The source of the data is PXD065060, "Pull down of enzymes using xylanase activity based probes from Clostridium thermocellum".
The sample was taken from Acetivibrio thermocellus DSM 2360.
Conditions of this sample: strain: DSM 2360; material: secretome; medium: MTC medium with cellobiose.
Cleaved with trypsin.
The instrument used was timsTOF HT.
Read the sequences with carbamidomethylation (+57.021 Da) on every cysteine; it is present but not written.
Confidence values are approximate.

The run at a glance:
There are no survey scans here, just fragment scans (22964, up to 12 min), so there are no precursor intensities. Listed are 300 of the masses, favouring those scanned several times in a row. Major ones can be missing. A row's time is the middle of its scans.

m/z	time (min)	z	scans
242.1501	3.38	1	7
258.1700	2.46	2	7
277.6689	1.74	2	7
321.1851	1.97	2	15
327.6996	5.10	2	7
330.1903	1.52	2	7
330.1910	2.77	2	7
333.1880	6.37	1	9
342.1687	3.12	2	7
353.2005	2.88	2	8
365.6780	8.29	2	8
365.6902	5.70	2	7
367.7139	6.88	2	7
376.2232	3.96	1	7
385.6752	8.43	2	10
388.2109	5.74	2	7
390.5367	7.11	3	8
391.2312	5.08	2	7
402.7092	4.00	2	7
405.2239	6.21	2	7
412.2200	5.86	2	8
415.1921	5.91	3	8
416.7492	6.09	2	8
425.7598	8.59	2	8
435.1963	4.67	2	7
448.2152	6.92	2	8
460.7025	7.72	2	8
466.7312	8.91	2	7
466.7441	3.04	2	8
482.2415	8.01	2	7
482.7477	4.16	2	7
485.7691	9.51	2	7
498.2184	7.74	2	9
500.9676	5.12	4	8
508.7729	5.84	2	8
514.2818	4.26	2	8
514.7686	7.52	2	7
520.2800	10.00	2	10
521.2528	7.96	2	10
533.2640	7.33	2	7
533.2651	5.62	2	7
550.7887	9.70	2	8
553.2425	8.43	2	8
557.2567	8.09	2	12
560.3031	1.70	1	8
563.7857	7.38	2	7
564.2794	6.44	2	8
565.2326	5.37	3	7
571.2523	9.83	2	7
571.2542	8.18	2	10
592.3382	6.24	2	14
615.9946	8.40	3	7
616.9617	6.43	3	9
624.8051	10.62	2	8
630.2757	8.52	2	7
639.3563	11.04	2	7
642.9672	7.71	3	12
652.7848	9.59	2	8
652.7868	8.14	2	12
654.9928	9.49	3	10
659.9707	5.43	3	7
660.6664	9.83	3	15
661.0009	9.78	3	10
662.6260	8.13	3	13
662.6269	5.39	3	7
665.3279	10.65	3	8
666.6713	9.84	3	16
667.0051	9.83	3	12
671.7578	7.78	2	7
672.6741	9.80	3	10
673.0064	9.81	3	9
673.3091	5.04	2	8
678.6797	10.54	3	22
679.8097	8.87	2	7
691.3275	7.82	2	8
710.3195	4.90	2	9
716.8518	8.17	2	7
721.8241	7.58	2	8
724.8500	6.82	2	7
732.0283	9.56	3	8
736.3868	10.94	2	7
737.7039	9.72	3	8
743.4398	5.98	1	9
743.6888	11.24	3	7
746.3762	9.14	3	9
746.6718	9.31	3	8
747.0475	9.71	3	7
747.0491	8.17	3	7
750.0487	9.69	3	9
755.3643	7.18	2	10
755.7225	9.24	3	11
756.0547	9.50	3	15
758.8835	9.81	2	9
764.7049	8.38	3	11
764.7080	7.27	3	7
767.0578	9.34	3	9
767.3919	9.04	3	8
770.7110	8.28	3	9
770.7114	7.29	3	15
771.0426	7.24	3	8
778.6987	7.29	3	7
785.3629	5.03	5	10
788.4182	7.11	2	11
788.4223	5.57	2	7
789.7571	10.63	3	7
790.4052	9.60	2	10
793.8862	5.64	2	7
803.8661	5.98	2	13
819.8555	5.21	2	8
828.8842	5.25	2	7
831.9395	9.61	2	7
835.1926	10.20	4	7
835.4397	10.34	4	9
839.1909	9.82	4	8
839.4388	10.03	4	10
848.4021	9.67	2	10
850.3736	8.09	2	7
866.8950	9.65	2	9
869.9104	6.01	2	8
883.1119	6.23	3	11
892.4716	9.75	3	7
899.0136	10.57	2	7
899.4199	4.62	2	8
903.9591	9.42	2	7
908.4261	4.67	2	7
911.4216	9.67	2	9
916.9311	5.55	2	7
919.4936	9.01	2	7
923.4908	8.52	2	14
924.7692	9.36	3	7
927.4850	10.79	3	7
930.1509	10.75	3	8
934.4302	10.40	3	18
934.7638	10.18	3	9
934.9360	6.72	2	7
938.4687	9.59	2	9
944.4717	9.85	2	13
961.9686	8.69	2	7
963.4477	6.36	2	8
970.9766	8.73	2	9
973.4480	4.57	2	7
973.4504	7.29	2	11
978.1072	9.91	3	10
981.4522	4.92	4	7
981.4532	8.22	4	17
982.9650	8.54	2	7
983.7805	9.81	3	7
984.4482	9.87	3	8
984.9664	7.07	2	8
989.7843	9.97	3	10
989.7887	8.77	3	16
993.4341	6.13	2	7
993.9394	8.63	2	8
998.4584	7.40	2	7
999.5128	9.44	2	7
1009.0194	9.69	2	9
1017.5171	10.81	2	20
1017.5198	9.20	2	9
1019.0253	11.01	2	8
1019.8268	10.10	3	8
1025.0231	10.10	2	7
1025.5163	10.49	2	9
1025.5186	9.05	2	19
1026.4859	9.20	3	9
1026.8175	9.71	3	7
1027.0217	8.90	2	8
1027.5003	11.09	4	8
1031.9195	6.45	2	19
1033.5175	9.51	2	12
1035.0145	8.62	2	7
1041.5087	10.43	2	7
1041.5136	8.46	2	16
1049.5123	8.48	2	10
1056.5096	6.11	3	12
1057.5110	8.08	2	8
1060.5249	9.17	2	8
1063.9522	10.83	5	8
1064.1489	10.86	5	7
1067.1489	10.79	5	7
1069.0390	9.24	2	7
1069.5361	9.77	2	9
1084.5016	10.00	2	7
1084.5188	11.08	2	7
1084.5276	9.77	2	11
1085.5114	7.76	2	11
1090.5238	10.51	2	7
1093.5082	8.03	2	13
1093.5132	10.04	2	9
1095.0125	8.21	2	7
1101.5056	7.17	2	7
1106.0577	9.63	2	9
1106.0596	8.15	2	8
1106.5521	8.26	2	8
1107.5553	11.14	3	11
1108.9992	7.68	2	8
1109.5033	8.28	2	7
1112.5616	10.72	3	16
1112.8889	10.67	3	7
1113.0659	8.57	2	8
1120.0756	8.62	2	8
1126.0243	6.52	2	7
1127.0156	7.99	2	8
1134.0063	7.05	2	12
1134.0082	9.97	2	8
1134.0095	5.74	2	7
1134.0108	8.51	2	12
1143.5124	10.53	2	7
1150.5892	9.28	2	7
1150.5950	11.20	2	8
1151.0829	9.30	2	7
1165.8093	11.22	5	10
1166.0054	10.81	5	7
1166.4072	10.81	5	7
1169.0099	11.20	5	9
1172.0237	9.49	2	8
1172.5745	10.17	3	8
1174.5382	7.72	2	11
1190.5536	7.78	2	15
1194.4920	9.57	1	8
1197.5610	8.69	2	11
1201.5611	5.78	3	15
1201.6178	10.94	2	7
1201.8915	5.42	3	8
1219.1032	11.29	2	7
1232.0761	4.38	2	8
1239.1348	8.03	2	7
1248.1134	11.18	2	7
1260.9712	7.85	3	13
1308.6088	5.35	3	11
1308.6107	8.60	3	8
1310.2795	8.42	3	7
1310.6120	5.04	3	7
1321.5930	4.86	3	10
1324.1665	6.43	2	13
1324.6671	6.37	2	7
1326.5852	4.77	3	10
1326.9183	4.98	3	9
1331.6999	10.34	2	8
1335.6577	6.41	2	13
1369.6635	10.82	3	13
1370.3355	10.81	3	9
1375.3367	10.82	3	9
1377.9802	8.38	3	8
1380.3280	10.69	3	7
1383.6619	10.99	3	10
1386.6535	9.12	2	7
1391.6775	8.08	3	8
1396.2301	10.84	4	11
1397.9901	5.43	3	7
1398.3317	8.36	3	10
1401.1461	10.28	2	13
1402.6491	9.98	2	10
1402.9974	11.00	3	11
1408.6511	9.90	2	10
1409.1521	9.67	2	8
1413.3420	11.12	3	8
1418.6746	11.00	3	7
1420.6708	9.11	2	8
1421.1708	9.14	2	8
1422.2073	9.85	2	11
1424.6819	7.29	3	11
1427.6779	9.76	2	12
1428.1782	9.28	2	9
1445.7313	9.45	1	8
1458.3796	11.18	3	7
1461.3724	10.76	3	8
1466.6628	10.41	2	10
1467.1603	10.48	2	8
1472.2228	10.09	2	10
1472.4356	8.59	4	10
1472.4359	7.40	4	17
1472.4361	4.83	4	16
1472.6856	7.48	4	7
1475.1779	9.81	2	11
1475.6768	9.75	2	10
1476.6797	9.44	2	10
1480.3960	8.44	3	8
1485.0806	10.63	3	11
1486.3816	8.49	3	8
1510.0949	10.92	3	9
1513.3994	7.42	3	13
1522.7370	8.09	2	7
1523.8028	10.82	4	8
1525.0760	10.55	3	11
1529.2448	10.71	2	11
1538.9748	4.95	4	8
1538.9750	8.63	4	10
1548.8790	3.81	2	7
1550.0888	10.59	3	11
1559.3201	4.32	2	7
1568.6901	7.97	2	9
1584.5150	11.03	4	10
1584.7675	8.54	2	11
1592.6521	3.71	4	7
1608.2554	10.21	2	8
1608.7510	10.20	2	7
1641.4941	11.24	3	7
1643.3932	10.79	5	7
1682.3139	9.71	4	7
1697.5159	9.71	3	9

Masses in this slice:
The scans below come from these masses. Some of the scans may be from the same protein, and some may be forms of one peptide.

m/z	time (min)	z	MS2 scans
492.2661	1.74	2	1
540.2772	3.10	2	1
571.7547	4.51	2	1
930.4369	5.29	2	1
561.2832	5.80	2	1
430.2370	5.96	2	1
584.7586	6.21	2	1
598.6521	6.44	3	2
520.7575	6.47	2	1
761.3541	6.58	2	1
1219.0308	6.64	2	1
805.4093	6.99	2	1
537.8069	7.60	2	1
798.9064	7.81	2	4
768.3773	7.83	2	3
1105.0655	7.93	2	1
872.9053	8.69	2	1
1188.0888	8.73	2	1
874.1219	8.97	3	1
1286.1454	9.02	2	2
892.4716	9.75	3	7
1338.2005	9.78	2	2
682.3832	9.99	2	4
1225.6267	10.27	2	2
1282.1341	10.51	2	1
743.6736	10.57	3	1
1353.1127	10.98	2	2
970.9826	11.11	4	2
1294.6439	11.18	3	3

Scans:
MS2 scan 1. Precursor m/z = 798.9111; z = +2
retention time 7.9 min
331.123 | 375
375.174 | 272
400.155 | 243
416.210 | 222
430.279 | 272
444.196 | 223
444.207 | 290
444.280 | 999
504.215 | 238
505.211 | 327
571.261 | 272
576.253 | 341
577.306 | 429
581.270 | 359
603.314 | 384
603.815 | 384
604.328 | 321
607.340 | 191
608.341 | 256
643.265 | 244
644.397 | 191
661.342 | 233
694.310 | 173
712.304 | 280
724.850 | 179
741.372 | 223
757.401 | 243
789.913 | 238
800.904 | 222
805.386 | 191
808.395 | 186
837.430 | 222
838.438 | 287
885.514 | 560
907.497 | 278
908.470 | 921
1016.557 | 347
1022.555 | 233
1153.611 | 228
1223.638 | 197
Putative peptide: TNDIHMEIVNLAAR (confidence 90%)
Annotation: b3 = 331.123 | a4 = 416.210 | y4 = 430.279 | b4 = 444.207 | y10²⁺ = 577.306 | b5 = 581.270 | b6 = 712.304 | precursor-H2O²⁺ = 789.913 | y8 = 885.514 | y9 = 1016.557 | y10 = 1153.611
Probably co-isolated: NLM[Oxidation]EALATEYPTVK (2+), giving y4 = 444.280 | y5 = 607.340 | y7 = 837.430 | y8 = 908.470

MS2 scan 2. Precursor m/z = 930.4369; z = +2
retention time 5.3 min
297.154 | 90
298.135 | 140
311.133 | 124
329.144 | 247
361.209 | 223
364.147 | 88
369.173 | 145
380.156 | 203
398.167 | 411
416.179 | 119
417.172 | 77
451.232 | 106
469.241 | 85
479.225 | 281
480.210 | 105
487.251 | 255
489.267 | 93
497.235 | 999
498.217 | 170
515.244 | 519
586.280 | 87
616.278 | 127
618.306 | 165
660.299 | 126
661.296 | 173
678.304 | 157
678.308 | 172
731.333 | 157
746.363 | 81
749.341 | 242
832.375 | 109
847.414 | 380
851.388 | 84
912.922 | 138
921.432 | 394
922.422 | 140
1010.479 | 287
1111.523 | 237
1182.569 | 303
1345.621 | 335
Putative peptide: EAQSVYATYTQEQVDK (confidence 99%)
Annotation: b3-H2O = 311.133 | b3 = 329.144 | y3 = 361.209 | b4-H2O = 398.167 | b4 = 416.179 | a5 = 487.251 | y4 = 489.267 | b5-H2O = 497.235 | b5-NH3 = 498.217 | b5 = 515.244 | y5 = 618.306 | b6-H2O = 660.299 | b6 = 678.308 | b7-H2O = 731.333 | y6 = 746.363 | b7 = 749.341 | b8-H2O = 832.375 | y7 = 847.414 | precursor-H2O²⁺ = 921.432 | y8 = 1010.479 | y9 = 1111.523 | y10 = 1182.569 | y11 = 1345.621

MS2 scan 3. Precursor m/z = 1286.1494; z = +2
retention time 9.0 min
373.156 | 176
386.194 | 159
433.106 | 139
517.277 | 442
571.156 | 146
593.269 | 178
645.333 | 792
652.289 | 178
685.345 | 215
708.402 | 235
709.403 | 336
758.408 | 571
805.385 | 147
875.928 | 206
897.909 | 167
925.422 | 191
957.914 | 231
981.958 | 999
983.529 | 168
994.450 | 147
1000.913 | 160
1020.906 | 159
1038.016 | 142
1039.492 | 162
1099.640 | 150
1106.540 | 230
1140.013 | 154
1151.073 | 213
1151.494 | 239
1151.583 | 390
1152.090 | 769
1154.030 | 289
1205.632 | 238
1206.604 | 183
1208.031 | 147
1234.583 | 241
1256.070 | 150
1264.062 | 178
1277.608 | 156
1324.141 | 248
Putative peptide: IQQENPEEAAYAEVQLIQPASSR (confidence 60%); else something unlisted (confidence 40%)
Annotation: y5 = 517.277 | y6 = 645.333 | y7 = 758.408 | precursor-NH3²⁺ = 1277.608

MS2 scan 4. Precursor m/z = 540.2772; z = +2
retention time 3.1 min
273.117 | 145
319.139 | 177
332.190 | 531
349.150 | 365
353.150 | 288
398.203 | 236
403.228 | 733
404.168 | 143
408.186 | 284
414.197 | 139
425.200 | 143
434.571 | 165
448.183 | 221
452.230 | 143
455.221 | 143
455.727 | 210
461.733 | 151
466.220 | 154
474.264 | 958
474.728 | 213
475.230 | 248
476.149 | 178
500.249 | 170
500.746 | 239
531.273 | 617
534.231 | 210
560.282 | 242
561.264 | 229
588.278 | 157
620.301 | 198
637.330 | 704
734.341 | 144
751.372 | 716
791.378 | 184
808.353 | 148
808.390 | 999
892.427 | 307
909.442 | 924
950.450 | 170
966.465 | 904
Putative peptide: LGTGNYAAGQK (confidence 99%)
Annotation: int. TGN = 273.117 | y3 = 332.190 | int. NYA = 349.150 | y4 = 403.228 | y9²⁺ = 455.221 | y5 = 474.264 | y10-H2O²⁺ = 474.728 | y10-NH3²⁺ = 475.230 | precursor-H2O²⁺ = 531.273 | b6-H2O = 588.278 | y6-NH3 = 620.301 | y6 = 637.330 | y7-NH3 = 734.341 | y7 = 751.372 | y8-NH3 = 791.378 | y8 = 808.390 | y9-NH3 = 892.427 | y9 = 909.442 | y10 = 966.465

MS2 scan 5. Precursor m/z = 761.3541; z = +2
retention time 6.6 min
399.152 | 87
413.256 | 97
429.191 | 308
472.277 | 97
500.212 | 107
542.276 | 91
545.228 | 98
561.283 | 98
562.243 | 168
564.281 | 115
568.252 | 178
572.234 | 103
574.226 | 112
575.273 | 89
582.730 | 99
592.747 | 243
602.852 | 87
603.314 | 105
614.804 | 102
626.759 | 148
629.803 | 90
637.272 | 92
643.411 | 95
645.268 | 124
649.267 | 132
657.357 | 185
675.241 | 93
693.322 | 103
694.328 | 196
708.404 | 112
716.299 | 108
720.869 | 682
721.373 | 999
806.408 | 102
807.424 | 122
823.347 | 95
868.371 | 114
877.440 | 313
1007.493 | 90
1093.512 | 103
Putative peptide: LDEASEAIEEM[Oxidation]IR (confidence 90%)
Annotation: b4 = 429.191 | y4 = 564.281 | b6 = 645.268 | y5 = 693.322 | b7 = 716.299 | y6 = 806.408 | y7 = 877.440 | y9 = 1093.512

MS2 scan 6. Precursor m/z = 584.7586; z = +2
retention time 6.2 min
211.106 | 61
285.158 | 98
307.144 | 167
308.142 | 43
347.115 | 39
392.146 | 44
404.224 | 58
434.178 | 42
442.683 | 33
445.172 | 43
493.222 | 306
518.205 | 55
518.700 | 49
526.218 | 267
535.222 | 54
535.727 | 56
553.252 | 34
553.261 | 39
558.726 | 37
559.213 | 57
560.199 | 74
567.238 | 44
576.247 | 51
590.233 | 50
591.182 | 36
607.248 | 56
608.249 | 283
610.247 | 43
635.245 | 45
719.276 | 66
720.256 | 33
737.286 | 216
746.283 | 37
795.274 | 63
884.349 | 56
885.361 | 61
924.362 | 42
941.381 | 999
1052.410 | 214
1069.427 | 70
Putative peptide: VQGFEDWCK (confidence 99%)
Annotation: b2-NH3 = 211.106 | b3 = 285.158 | y2 = 307.144 | int. WC = 347.115 | int. FED = 392.146 | y6²⁺ = 442.683 | y3 = 493.222 | y8-H2O²⁺ = 526.218 | y8²⁺ = 535.222 | y8²⁺+i = 535.727 | precursor-NH3²⁺ = 576.247 | y4-H2O = 590.233 | int. EDWC = 591.182 | y4 = 608.249 | y5-H2O = 719.276 | y5-NH3 = 720.256 | y5 = 737.286 | y6 = 884.349 | y7-NH3 = 924.362 | y7 = 941.381 | y8-NH3 = 1052.410 | y8 = 1069.427

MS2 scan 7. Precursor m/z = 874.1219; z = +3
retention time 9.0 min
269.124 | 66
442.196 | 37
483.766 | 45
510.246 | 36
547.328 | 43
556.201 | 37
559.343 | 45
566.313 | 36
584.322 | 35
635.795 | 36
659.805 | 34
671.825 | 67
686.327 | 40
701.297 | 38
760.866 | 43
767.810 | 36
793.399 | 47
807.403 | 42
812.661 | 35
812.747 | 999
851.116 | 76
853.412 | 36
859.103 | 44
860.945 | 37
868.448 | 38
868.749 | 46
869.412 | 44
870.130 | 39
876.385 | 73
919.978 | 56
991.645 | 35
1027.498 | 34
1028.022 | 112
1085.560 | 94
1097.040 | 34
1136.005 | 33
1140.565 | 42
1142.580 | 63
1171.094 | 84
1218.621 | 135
Putative peptide: ALPGNLDTGVVIVTKDNVDEYYPK (confidence 60%); else something unlisted (confidence 40%)
Annotation: y10²⁺ = 635.795 | y11²⁺ = 686.327 | y22³⁺ = 812.747 | precursor-NH3³⁺ = 868.448 | y16²⁺ = 919.978 | y18²⁺ = 1028.022 | y22²⁺ = 1218.621

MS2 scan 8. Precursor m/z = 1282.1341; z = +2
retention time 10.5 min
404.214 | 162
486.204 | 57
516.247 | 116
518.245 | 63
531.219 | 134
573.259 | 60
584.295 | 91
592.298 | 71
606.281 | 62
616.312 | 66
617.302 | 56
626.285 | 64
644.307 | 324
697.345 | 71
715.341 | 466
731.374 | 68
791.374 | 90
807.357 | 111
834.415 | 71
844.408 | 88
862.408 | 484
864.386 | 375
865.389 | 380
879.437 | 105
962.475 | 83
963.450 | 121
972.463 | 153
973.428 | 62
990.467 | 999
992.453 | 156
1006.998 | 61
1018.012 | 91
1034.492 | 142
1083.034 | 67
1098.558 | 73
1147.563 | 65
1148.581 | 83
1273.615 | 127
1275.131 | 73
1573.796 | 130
Putative peptide: AGAAEMLAFQPDTIIAVGGGSAMDAAK (confidence 90%)
Annotation: y4 = 404.214 | b6 = 531.219 | y6 = 606.281 | a7 = 616.312 | b7-H2O = 626.285 | b7 = 644.307 | b8-H2O = 697.345 | b8 = 715.341 | y9 = 807.357 | a9 = 834.415 | b9-H2O = 844.408 | b9 = 862.408 | y10 = 864.386 | y10+i = 865.389 | a10 = 962.475 | y11 = 963.450 | b10-H2O = 972.463 | b10-NH3 = 973.428 | b10 = 990.467 | y12 = 1034.492 | y13 = 1147.563 | precursor-NH3²⁺ = 1273.615 | y17 = 1573.796

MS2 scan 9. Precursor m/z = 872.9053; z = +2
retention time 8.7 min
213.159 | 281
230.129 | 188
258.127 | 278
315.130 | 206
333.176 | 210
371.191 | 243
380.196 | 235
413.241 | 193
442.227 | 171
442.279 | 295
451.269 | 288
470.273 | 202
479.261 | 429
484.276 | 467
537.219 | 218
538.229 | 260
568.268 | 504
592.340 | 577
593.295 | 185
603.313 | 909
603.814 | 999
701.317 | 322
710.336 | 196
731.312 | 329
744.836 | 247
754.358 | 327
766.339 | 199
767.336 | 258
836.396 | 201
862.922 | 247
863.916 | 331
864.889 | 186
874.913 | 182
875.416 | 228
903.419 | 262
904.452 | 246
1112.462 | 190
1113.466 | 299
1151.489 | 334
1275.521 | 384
Putative peptide: LVAWYDNEWGYSNK (confidence 90%)
Annotation: b2 = 213.159 | a4 = 442.279 | b4 = 470.273 | y5 = 568.268 | y11²⁺ = 731.312 | y6 = 754.358 | y9 = 1112.462 | y10 = 1275.521

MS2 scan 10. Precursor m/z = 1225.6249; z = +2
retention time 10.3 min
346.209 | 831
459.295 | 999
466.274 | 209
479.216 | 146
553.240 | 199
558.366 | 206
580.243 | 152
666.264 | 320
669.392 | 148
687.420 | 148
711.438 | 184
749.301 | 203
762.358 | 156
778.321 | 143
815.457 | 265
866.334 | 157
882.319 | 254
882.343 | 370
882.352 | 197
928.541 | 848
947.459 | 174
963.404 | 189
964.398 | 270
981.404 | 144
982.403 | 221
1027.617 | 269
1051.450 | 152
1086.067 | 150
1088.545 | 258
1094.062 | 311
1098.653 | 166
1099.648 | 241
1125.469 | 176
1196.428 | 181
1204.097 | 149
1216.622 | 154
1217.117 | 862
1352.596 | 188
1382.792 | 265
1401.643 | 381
Putative peptide: YTGQTDTDVSGQVAVLEQVIAQK (confidence 99%)
Annotation: y3 = 346.209 | y4 = 459.295 | y5 = 558.366 | b6 = 666.264 | y6-NH3 = 669.392 | b7-H2O = 749.301 | y7 = 815.457 | b8 = 882.343 | y8 = 928.541 | b9-H2O = 963.404 | b9-NH3 = 964.398 | b9 = 981.404 | y9 = 1027.617 | y10 = 1098.653 | b11 = 1125.469 | precursor-H2O²⁺ = 1216.622 | precursor-NH3²⁺ = 1217.117 | b13 = 1352.596 | y13 = 1382.792

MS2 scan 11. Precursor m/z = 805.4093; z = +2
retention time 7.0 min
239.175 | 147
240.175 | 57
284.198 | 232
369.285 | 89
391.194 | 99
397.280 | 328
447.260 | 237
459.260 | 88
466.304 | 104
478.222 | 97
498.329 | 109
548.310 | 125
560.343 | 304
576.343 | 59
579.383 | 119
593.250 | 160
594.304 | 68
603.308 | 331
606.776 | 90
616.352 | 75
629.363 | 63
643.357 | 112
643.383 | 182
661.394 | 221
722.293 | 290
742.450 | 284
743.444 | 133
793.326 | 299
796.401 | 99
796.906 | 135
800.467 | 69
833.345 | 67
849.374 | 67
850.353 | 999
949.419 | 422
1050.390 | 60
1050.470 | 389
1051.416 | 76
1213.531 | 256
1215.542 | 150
Putative peptide: IAVLYTVGAEN[Deamidated]SESR (confidence 99%)
Annotation: b3 = 284.198 | a4 = 369.285 | y3 = 391.194 | b4 = 397.280 | int. AVLY = 447.260 | y4 = 478.222 | b5 = 560.343 | y5 = 593.250 | b6-H2O = 643.383 | b6 = 661.394 | y6 = 722.293 | b7-H2O = 742.450 | y7 = 793.326 | precursor-H2O²⁺ = 796.401 | precursor-H2O²⁺+i = 796.906 | y8 = 850.353 | y9 = 949.419 | y10 = 1050.470 | y11 = 1213.531

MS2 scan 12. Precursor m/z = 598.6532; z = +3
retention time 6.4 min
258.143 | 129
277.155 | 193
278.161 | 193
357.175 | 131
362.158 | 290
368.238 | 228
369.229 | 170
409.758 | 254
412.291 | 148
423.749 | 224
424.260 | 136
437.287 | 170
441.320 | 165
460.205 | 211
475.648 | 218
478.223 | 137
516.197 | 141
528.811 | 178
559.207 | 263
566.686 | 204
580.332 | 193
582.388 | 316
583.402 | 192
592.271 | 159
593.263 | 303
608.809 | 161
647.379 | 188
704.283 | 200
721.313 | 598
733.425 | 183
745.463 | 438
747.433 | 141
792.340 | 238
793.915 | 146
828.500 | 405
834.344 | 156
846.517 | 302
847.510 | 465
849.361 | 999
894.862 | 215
Putative peptide: GKIAVLYTVGAENSESR (confidence 99%)
Annotation: int. TVG = 258.143 | int. LY = 277.155 | int. VGAE = 357.175 | int. KIAV = 412.291 | y4 = 478.223 | b11-NH3²⁺ = 528.811 | b6 = 582.388 | y5 = 592.271 | y6-NH3 = 704.283 | y6 = 721.313 | b7 = 745.463 | y7 = 792.340 | b8-H2O = 828.500 | b8 = 846.517 | y8 = 849.361

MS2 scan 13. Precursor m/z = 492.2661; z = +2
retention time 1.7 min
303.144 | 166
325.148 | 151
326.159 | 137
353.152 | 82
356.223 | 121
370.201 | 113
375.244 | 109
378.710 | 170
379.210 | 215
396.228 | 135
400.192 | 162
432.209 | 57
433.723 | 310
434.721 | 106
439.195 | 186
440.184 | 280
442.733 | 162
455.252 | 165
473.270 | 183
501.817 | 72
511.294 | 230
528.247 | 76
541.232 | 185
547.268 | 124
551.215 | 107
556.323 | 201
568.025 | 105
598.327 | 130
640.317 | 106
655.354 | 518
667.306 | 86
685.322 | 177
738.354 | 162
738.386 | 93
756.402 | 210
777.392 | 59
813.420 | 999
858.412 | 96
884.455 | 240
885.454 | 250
Putative peptide: VAGTGSHQVK (confidence 99%)
Annotation: y7²⁺ = 378.710 | y9-H2O²⁺ = 433.723 | y9²⁺ = 442.733 | y4 = 511.294 | y5 = 598.327 | y6 = 655.354 | b8 = 738.354 | y7-H2O = 738.386 | y7 = 756.402 | y8 = 813.420 | y9 = 884.455 | y9+i = 885.454

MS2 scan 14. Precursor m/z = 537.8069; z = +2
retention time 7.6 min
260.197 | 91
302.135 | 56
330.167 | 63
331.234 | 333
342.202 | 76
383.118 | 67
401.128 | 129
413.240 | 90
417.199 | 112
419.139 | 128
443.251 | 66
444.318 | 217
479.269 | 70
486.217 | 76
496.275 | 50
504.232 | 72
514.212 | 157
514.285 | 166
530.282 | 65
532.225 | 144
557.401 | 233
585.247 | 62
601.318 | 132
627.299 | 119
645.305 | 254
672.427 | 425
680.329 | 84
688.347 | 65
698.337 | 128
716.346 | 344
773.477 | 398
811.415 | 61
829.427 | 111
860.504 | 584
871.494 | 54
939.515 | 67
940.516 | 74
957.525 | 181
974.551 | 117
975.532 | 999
Putative peptide: VDSTDLALLK (confidence 99%)
Annotation: y2 = 260.197 | b3 = 302.135 | int. TDL = 330.167 | int. DLAL = 413.240 | int. STDL = 417.199 | int. DSTD = 419.139 | y4 = 444.318 | y9-H2O²⁺ = 479.269 | y5 = 557.401 | y6 = 672.427 | y7 = 773.477 | y8 = 860.504 | y9-H2O = 957.525 | y9 = 975.532

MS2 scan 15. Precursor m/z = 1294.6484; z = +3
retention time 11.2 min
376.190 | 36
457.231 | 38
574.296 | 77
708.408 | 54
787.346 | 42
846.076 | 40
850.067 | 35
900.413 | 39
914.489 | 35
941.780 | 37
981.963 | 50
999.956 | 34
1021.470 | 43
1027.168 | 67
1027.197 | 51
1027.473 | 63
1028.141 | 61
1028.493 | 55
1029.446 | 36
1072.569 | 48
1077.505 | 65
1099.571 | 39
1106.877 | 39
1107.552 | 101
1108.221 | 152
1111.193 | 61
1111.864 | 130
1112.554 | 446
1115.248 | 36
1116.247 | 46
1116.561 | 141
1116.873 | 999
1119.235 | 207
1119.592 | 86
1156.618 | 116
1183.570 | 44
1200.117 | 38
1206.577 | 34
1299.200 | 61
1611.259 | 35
Putative peptide: GIAVTAVNSTALADTINSAIEQGISVVCFDSDSPTSNR with an M+1 precursor (confidence 25%); else something unlisted (confidence 75%)
Annotation: y3 = 376.190 | y5 = 574.296 | b8-H2O = 708.408 | b10 = 914.489

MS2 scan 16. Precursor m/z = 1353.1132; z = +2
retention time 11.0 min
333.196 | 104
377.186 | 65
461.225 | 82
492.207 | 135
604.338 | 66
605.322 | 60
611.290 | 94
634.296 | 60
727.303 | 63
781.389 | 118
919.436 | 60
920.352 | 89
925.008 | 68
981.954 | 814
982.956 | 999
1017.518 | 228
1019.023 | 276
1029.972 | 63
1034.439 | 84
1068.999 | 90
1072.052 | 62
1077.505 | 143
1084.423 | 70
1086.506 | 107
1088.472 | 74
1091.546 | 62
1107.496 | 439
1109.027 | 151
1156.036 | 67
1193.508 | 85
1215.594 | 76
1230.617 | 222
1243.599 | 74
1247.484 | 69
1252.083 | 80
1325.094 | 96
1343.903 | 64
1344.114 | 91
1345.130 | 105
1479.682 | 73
Putative peptide: GYVGDPSDEYYMVTFLSGIDYWK (confidence 90%)
Annotation: y2 = 333.196 | b4 = 377.186 | b5 = 492.207 | y4 = 611.290 | y6 = 781.389 | b9 = 920.352 | y18²⁺ = 1107.496 | y19-H2O²⁺ = 1156.036 | precursor-H2O²⁺ = 1344.114

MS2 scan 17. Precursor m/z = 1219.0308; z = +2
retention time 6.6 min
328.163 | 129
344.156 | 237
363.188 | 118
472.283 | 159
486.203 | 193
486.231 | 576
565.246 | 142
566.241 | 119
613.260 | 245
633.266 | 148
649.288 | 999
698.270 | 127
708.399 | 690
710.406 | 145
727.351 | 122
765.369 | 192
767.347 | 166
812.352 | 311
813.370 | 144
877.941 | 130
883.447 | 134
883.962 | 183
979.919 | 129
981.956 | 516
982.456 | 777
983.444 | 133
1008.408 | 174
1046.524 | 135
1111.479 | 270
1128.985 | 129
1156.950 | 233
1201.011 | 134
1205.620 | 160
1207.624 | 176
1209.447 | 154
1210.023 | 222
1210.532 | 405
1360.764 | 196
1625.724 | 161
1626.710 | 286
Putative peptide: SQQAAYYGLTTEDEDSLSDDTK (confidence 90%)
Annotation: int. QQA = 328.163 | b3 = 344.156 | y3 = 363.188 | b5 = 486.231 | y5 = 565.246 | b6 = 649.288 | y7 = 765.369 | b7 = 812.352 | y15²⁺ = 813.370 | b9 = 982.456 | y20²⁺ = 1111.479 | precursor-H2O²⁺ = 1210.023 | precursor-NH3²⁺ = 1210.532 | y15 = 1625.724

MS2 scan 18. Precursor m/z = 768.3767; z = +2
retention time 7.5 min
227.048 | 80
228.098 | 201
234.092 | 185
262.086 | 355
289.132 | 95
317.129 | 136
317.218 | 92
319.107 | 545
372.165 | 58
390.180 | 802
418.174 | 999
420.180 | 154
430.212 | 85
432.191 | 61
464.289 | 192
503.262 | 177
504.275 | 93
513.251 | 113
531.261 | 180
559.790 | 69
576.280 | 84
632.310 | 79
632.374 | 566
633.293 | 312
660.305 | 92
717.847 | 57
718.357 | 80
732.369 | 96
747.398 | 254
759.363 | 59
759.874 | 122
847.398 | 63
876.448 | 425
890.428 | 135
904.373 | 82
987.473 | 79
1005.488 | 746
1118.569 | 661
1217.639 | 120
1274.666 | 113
Putative peptide: TCGVIEEDPAFGIK (confidence 99%)
Annotation: a2 = 234.092 | b2 = 262.086 | int. CGV = 317.129 | y3 = 317.218 | b3 = 319.107 | a4 = 390.180 | b4 = 418.174 | y8-NH3²⁺ = 430.212 | y4 = 464.289 | a5 = 503.262 | b5-H2O = 513.251 | b5 = 531.261 | y10²⁺ = 559.790 | a6 = 632.310 | y6 = 632.374 | b6 = 660.305 | y13²⁺ = 717.847 | y7 = 747.398 | precursor-H2O²⁺ = 759.363 | y8 = 876.448 | b8 = 904.373 | y9-H2O = 987.473 | y9 = 1005.488 | y10 = 1118.569 | y11 = 1217.639 | y12 = 1274.666

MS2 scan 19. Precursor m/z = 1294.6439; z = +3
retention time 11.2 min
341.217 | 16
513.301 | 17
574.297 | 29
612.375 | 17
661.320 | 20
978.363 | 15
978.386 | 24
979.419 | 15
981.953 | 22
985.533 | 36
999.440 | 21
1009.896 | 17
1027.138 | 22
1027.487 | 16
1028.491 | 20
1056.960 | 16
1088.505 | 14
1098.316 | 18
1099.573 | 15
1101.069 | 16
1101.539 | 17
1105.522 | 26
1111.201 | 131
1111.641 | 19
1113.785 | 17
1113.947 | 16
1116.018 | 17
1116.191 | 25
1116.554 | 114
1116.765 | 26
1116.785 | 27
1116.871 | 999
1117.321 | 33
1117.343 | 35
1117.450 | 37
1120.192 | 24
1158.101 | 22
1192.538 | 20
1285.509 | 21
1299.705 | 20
Putative peptide: GIAVTAVNSTALADTINSAIEQGISVVCFDSDSPTSNR with an M+1 precursor (confidence 50%); else GIAVTAVNSTALADTIN[Deamidated]SAIEQGISVVCFDSDSPTSNR (confidence 5%); else something unlisted (confidence 45%)
Deamidation and a 13C precursor both add about 1 Da.
Annotation for the leading candidate: b4 = 341.217 | b6 = 513.301 | y5 = 574.297 | b7 = 612.375 | y6 = 661.320 | b11 = 985.533 | y18²⁺ = 999.440 | y11 = 1285.509

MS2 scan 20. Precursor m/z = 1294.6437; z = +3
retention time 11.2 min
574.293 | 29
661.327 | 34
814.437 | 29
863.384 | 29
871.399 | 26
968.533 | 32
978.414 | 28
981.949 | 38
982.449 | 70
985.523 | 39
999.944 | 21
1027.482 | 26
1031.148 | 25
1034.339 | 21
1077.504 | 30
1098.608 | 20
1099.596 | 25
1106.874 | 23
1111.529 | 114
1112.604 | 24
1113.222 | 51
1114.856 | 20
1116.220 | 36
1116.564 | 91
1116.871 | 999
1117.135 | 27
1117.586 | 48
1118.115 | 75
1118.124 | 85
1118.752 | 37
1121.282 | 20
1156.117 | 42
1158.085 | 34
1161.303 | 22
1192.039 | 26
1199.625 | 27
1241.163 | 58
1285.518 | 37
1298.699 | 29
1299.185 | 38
Putative peptide: GIAVTAVNSTALADTINSAIEQGISVVCFDSDSPTSNR with an M+1 precursor (confidence 55%); else something unlisted (confidence 45%)
Annotation: y5 = 574.293 | y6 = 661.327 | y8 = 863.384 | y9 = 978.414 | b11 = 985.523 | b12 = 1098.608 | y22²⁺ = 1192.039 | y11 = 1285.518

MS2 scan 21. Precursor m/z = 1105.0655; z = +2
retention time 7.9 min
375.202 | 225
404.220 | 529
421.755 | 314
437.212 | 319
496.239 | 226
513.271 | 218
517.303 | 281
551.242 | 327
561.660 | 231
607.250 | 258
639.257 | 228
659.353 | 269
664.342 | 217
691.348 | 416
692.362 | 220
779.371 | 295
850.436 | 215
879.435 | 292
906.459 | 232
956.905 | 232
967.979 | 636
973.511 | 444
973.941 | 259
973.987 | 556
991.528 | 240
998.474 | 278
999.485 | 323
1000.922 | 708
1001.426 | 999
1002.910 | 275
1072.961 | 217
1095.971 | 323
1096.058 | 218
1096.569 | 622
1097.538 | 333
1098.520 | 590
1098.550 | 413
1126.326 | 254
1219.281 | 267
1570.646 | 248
Putative peptide: LVADGGFGHTSSLYIDTVTQK (confidence 60%); else something unlisted (confidence 40%)
Annotation: b6 = 513.271 | b19²⁺ = 967.979 | precursor-H2O²⁺ = 1096.058

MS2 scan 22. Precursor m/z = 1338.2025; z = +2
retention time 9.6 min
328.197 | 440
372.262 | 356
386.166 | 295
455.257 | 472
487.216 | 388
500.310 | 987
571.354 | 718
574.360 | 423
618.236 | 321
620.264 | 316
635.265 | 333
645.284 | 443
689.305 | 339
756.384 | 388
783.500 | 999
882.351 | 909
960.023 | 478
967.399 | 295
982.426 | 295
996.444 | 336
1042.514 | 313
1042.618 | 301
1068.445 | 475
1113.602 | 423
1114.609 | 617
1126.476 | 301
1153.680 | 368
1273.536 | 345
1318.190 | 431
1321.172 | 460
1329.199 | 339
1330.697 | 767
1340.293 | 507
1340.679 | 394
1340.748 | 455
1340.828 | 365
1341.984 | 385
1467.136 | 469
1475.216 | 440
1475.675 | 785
Against scan 10, this peptide measures about 225.16 Da heavier. The peaks in common include that scan's b8. Shifted by that mass: that scan's y3 to 571.354 (y5 here), y8 to 1153.680 (y10 here).
Putative peptide: YTGQTDTDVSGQVAVLEQVIAQKPK (confidence 90%)
Annotation: int. AQK = 328.197 | y3 = 372.262 | y4 = 500.310 | y5 = 571.354 | y7 = 783.500 | b8 = 882.351 | b10 = 1068.445 | y21²⁺ = 1113.602 | y10 = 1153.680 | precursor-H2O²⁺ = 1329.199

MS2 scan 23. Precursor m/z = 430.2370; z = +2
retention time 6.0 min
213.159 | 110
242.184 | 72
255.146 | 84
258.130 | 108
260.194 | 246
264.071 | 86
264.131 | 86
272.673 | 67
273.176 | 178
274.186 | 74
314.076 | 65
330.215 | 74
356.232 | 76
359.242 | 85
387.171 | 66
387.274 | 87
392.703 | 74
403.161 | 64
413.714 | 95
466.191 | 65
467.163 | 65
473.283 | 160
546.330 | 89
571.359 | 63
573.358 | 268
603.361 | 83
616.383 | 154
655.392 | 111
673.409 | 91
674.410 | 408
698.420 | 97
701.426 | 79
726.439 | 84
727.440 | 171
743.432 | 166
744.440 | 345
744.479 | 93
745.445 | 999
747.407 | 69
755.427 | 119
Putative peptide: NEAWVIK (confidence 55%); else something unlisted (confidence 45%)
Annotation: y2-H2O = 242.184 | y2 = 260.194 | y4²⁺ = 273.176 | y5 = 616.383

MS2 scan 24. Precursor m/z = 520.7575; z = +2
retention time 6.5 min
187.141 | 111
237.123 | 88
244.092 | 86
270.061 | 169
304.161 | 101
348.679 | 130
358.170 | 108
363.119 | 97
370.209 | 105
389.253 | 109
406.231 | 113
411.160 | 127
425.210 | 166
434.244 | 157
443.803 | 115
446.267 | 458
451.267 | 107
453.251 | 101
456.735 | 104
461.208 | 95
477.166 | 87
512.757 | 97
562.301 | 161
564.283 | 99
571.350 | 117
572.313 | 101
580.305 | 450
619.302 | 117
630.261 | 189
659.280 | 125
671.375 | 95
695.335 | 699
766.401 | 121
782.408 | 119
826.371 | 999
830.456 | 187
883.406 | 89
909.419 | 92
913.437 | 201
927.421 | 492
Putative peptide: ITMDEYIR (confidence 99%)
Annotation: a2 = 187.141 | y3-NH3 = 434.244 | y3 = 451.267 | b4 = 461.208 | int. TMDE = 477.166 | y4-H2O = 562.301 | y4 = 580.305 | y5 = 695.335 | y6 = 826.371 | y7-H2O = 909.419 | y7 = 927.421

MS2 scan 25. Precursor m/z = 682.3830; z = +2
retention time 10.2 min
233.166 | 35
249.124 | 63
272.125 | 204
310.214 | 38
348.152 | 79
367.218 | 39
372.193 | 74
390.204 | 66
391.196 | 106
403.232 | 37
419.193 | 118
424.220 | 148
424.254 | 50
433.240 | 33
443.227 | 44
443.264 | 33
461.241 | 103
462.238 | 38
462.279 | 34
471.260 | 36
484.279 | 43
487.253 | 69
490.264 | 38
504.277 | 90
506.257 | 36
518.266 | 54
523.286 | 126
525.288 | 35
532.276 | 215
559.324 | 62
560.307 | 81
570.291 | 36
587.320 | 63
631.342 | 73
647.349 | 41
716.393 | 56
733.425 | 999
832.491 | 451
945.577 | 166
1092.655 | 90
Putative peptide: AAEFLVPLVNYK (confidence 99%)
Annotation: b3 = 272.125 | int. LVP = 310.214 | int. AEF = 348.152 | y6²⁺ = 367.218 | int. EFL-H2O = 372.193 | int. EFL = 390.204 | a4 = 391.196 | b4 = 419.193 | y3 = 424.220 | int. PLVN = 424.254 | int. AEFL = 461.241 | int. LVNY = 490.264 | y4-NH3 = 506.257 | y4 = 523.286 | b5 = 532.276 | int. PLVNY = 587.320 | b6 = 631.342 | y6-NH3 = 716.393 | y6 = 733.425 | y7 = 832.491 | y8 = 945.577 | y9 = 1092.655

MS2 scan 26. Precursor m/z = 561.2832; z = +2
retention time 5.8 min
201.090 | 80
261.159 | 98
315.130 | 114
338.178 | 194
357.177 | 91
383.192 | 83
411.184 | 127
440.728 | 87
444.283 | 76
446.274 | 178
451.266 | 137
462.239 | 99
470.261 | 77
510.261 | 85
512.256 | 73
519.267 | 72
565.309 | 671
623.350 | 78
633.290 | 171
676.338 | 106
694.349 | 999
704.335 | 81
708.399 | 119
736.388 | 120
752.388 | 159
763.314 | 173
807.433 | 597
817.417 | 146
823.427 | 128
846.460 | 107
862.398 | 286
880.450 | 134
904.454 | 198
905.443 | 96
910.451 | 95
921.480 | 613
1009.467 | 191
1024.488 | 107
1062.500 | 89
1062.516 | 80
Putative peptide: AENLENLYR (confidence 99%)
Annotation: b2 = 201.090 | b3 = 315.130 | y2 = 338.178 | int. ENL = 357.177 | b4-NH3 = 411.184 | y3 = 451.266 | int. LENL = 470.261 | y4 = 565.309 | y5-H2O = 676.338 | y5 = 694.349 | y6 = 807.433 | y7-NH3 = 904.454 | y7 = 921.480

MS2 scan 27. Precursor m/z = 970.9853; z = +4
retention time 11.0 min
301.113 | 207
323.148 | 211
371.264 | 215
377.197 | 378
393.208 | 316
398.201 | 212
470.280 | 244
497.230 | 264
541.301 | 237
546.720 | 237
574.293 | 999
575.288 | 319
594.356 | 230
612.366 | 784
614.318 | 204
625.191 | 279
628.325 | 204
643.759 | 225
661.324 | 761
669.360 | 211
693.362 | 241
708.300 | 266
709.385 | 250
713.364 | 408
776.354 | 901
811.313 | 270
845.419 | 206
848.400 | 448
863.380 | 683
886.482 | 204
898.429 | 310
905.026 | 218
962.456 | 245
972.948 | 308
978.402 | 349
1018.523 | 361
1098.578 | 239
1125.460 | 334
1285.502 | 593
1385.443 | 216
Putative peptide: GIAVTAVNSTALADTINSAIEQGISVVCFDSDSPTSNR (confidence 60%); else something unlisted (confidence 40%)
Annotation: y5 = 574.293 | b7-H2O = 594.356 | b7 = 612.366 | y6 = 661.324 | b8-NH3 = 709.385 | y7 = 776.354 | y8 = 863.380 | y9 = 978.402 | y10 = 1125.460 | y11 = 1285.502

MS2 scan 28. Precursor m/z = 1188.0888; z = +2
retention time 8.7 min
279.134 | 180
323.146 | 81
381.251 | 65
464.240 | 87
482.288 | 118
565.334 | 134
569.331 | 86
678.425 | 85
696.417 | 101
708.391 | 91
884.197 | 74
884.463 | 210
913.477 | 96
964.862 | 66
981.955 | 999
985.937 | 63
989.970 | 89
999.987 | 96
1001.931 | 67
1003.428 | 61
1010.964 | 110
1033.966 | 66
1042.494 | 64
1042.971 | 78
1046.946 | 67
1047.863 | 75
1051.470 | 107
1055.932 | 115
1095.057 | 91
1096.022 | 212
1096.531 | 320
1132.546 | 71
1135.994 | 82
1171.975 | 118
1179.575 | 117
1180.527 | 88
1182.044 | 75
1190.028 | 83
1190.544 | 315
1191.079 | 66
Putative peptide: LAPSLTLGCGSWGGNSVSDNVGVK (confidence 60%); else something unlisted (confidence 40%)
Annotation: b5 = 482.288 | b6-H2O = 565.334 | b7-H2O = 678.425 | b7 = 696.417 | b9 = 913.477 | y22²⁺ = 1096.022 | y22²⁺+i = 1096.531 | y12 = 1132.546 | precursor-NH3²⁺ = 1179.575

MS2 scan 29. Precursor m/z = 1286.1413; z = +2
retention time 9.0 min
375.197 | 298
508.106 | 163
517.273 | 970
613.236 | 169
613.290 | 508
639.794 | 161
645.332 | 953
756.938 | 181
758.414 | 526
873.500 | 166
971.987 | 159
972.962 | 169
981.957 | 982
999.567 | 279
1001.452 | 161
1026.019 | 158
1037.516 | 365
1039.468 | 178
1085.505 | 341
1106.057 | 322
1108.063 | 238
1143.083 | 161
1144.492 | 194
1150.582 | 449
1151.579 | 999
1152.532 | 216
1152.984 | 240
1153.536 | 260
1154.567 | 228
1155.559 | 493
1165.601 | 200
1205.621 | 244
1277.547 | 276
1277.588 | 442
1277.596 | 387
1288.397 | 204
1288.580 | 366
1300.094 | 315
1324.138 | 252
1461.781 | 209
Putative peptide: IQQENPEEAAYAEVQLIQPASSR (confidence 90%)
Annotation: y5 = 517.273 | b5 = 613.290 | y6 = 645.332 | y7 = 758.414 | y9 = 999.567 | b9 = 1039.468 | y13 = 1461.781

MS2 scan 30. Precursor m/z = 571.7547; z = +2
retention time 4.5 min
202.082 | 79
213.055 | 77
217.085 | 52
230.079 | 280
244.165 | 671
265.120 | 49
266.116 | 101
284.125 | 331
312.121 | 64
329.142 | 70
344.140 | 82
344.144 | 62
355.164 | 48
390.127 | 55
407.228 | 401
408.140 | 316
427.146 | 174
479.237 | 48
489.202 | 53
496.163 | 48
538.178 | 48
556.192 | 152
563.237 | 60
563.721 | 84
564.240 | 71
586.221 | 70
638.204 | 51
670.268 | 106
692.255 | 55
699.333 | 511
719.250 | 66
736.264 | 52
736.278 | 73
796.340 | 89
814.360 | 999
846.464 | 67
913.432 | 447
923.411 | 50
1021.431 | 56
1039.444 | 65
Putative peptide: DNVDEYYPK (confidence 99%)
Annotation: a2 = 202.082 | b2 = 230.079 | y2 = 244.165 | b3-NH3 = 312.121 | b3 = 329.142 | int. VDE = 344.144 | int. DEY-H2O = 390.127 | y3 = 407.228 | int. DEY = 408.140 | b4-NH3 = 427.146 | b5-NH3 = 556.192 | precursor-NH3²⁺ = 563.237 | y5 = 699.333 | b6-NH3 = 719.250 | b6 = 736.278 | y6 = 814.360 | y7 = 913.432

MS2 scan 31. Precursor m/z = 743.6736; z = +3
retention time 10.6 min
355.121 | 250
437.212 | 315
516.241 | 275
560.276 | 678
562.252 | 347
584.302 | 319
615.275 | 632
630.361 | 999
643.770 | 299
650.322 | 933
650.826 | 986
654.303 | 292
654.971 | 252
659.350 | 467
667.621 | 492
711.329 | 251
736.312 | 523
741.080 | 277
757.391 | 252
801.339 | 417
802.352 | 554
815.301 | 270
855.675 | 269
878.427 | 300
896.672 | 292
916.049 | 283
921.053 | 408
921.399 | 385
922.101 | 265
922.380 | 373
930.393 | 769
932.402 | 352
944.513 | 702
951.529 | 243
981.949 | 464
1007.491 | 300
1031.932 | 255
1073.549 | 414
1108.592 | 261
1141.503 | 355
Putative peptide: GHCIFWEPEEWQPSWLK (confidence 99%)
Annotation: b3 = 355.121 | b5 = 615.275 | y5 = 630.361 | y10²⁺ = 650.322 | y10²⁺+i = 650.826 | b11²⁺ = 736.312 | b6 = 801.339 | b7 = 930.393 | y7 = 944.513 | y8 = 1073.549

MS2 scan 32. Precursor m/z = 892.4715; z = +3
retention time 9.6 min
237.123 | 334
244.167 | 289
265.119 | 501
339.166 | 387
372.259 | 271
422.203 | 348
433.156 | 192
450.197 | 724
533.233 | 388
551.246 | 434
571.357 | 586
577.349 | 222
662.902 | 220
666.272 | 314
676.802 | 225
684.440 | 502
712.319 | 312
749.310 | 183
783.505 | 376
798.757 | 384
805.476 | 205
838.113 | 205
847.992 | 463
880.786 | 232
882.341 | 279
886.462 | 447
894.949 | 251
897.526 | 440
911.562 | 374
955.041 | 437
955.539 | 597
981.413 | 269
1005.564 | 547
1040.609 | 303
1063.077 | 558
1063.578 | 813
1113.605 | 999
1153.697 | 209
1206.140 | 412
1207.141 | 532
Same neutral mass as scan 22, at another charge and at about the same time. Shared peaks include that scan's b8, y3, y5, y7, y10 and y21²⁺.
Putative peptide: YTGQTDTDVSGQVAVLEQVIAQKPK (confidence 99%)
Annotation: a2 = 237.123 | y2 = 244.167 | b2 = 265.119 | y3 = 372.259 | a4 = 422.203 | int. TDTD = 433.156 | b4 = 450.197 | b5-H2O = 533.233 | b5 = 551.246 | y5 = 571.357 | y10²⁺ = 577.349 | b6 = 666.272 | y6 = 684.440 | b7-H2O = 749.310 | y7 = 783.505 | y24³⁺ = 838.113 | y16²⁺ = 847.992 | b8 = 882.341 | precursor-H2O³⁺ = 886.462 | y17²⁺ = 897.526 | y8 = 911.562 | y18²⁺ = 955.041 | y18²⁺+i = 955.539 | b9 = 981.413 | y19²⁺ = 1005.564 | y9 = 1040.609 | y20²⁺ = 1063.077 | y20²⁺+i = 1063.578 | y21²⁺ = 1113.605 | y10 = 1153.697 | y23²⁺ = 1206.140

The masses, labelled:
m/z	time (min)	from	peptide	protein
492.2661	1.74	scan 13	VAGTGSHQVK	Beta-xylanase (A3DIL1)
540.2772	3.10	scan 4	LGTGNYAAGQK	Periplasmic binding protein/LacI transcriptional regulator (A3DCF2)
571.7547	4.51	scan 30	DNVDEYYPK	Periplasmic binding protein/LacI transcriptional regulator (A3DCF2)
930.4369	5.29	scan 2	EAQSVYATYTQEQVDK	Aldehyde-alcohol dehydrogenase (A3DCI2)
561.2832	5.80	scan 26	AENLENLYR	Beta-xylanase (A3DIL1)
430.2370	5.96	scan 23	NEAWVIK (uncertain)	Rubredoxin-type Fe(Cys)4 protein (A3DBH5), if the peptide is right
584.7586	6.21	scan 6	VQGFEDWCK	Periplasmic binding protein/LacI transcriptional regulator (A3DCF2)
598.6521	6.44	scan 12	GKIAVLYTVGAENSESR	Periplasmic binding protein/LacI transcriptional regulator (A3DCF2)
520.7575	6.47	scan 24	ITMDEYIR	PpiC-type peptidyl-prolyl cis-trans isomerase (A3DCW2)
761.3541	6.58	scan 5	LDEASEAIEEM[Oxidation]IR	PpiC-type peptidyl-prolyl cis-trans isomerase (A3DCW2)
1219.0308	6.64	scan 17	SQQAAYYGLTTEDEDSLSDDTK	PpiC-type peptidyl-prolyl cis-trans isomerase (A3DCW2)
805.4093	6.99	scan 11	IAVLYTVGAEN[Deamidated]SESR	Periplasmic binding protein/LacI transcriptional regulator (A3DCF2)
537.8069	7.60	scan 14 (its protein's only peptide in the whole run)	VDSTDLALLK	Carbohydrate binding family 6 (A3DHG6) (rests on one peptide)
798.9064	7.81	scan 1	TNDIHMEIVNLAAR	Rubredoxin-type Fe(Cys)4 protein (A3DBH5)
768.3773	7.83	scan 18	TCGVIEEDPAFGIK	Aldehyde-alcohol dehydrogenase (A3DCI2)
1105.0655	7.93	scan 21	LVADGGFGHTSSLYIDTVTQK (uncertain)	Aldehyde-alcohol dehydrogenase (A3DCI2), if the peptide is right
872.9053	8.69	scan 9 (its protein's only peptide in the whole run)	LVAWYDNEWGYSNK	Glyceraldehyde-3-phosphate dehydrogenase (A3DBP9) (rests on one peptide)
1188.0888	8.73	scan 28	LAPSLTLGCGSWGGNSVSDNVGVK (uncertain)	Aldehyde-alcohol dehydrogenase (A3DCI2), if the peptide is right
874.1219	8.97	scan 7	ALPGNLDTGVVIVTKDNVDEYYPK (uncertain)	Periplasmic binding protein/LacI transcriptional regulator (A3DCF2), if the peptide is right
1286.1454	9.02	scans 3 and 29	IQQENPEEAAYAEVQLIQPASSR	PpiC-type peptidyl-prolyl cis-trans isomerase (A3DCW2)
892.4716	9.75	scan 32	YTGQTDTDVSGQVAVLEQVIAQKPK	Periplasmic binding protein/LacI transcriptional regulator (A3DCF2)
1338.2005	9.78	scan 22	YTGQTDTDVSGQVAVLEQVIAQKPK	Periplasmic binding protein/LacI transcriptional regulator (A3DCF2)
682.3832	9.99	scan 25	AAEFLVPLVNYK	Periplasmic binding protein/LacI transcriptional regulator (A3DCF2)
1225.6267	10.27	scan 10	YTGQTDTDVSGQVAVLEQVIAQK	Periplasmic binding protein/LacI transcriptional regulator (A3DCF2)
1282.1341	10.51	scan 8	AGAAEMLAFQPDTIIAVGGGSAMDAAK	Aldehyde-alcohol dehydrogenase (A3DCI2)
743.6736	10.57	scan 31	GHCIFWEPEEWQPSWLK	Beta-xylanase (A3DIL1)
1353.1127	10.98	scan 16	GYVGDPSDEYYMVTFLSGIDYWK	Periplasmic binding protein/LacI transcriptional regulator (A3DCF2)
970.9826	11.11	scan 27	GIAVTAVNSTALADTINSAIEQGISVVCFDSDSPTSNR (uncertain)	Periplasmic binding protein/LacI transcriptional regulator (A3DCF2), if the peptide is right
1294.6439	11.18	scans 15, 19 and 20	GIAVTAVNSTALADTINSAIEQGISVVCFDSDSPTSNR with an M+1 precursor (uncertain)	Periplasmic binding protein/LacI transcriptional regulator (A3DCF2), if the peptide is right

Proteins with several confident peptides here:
- Scans 2, 8 and 18: 3 peptides of Aldehyde-alcohol dehydrogenase (Cthe_0423, A3DCI2). These scans cover residues 26-41, 93-106 and 534-560 of its 873 residues. Scans 21 and 28 may belong here too.
- Scans 4, 6, 10, 11, 12, 16, 22, 25, 30 and 32: 9 peptides of Periplasmic binding protein/LacI transcriptional regulator (Cthe_0393, A3DCF2). These scans cover residues 33-55, 74-98, 140-188 and 312-320 of its 321 residues. Scans 7, 15, 19, 20 and 27 may belong here too.
- Scans 5, 17, 24 and 29: 4 peptides of PpiC-type peptidyl-prolyl cis-trans isomerase (Cthe_0555, A3DCW2). These scans cover residues 75-96, 132-144, 180-187 and 223-245 of its 413 residues. Scan 3 may belong here too.
- Scans 13, 26 and 31: 3 peptides of Beta-xylanase (Cthe_2590, A3DIL1). These scans cover residues 101-110, 291-307 and 451-459 of its 639 residues.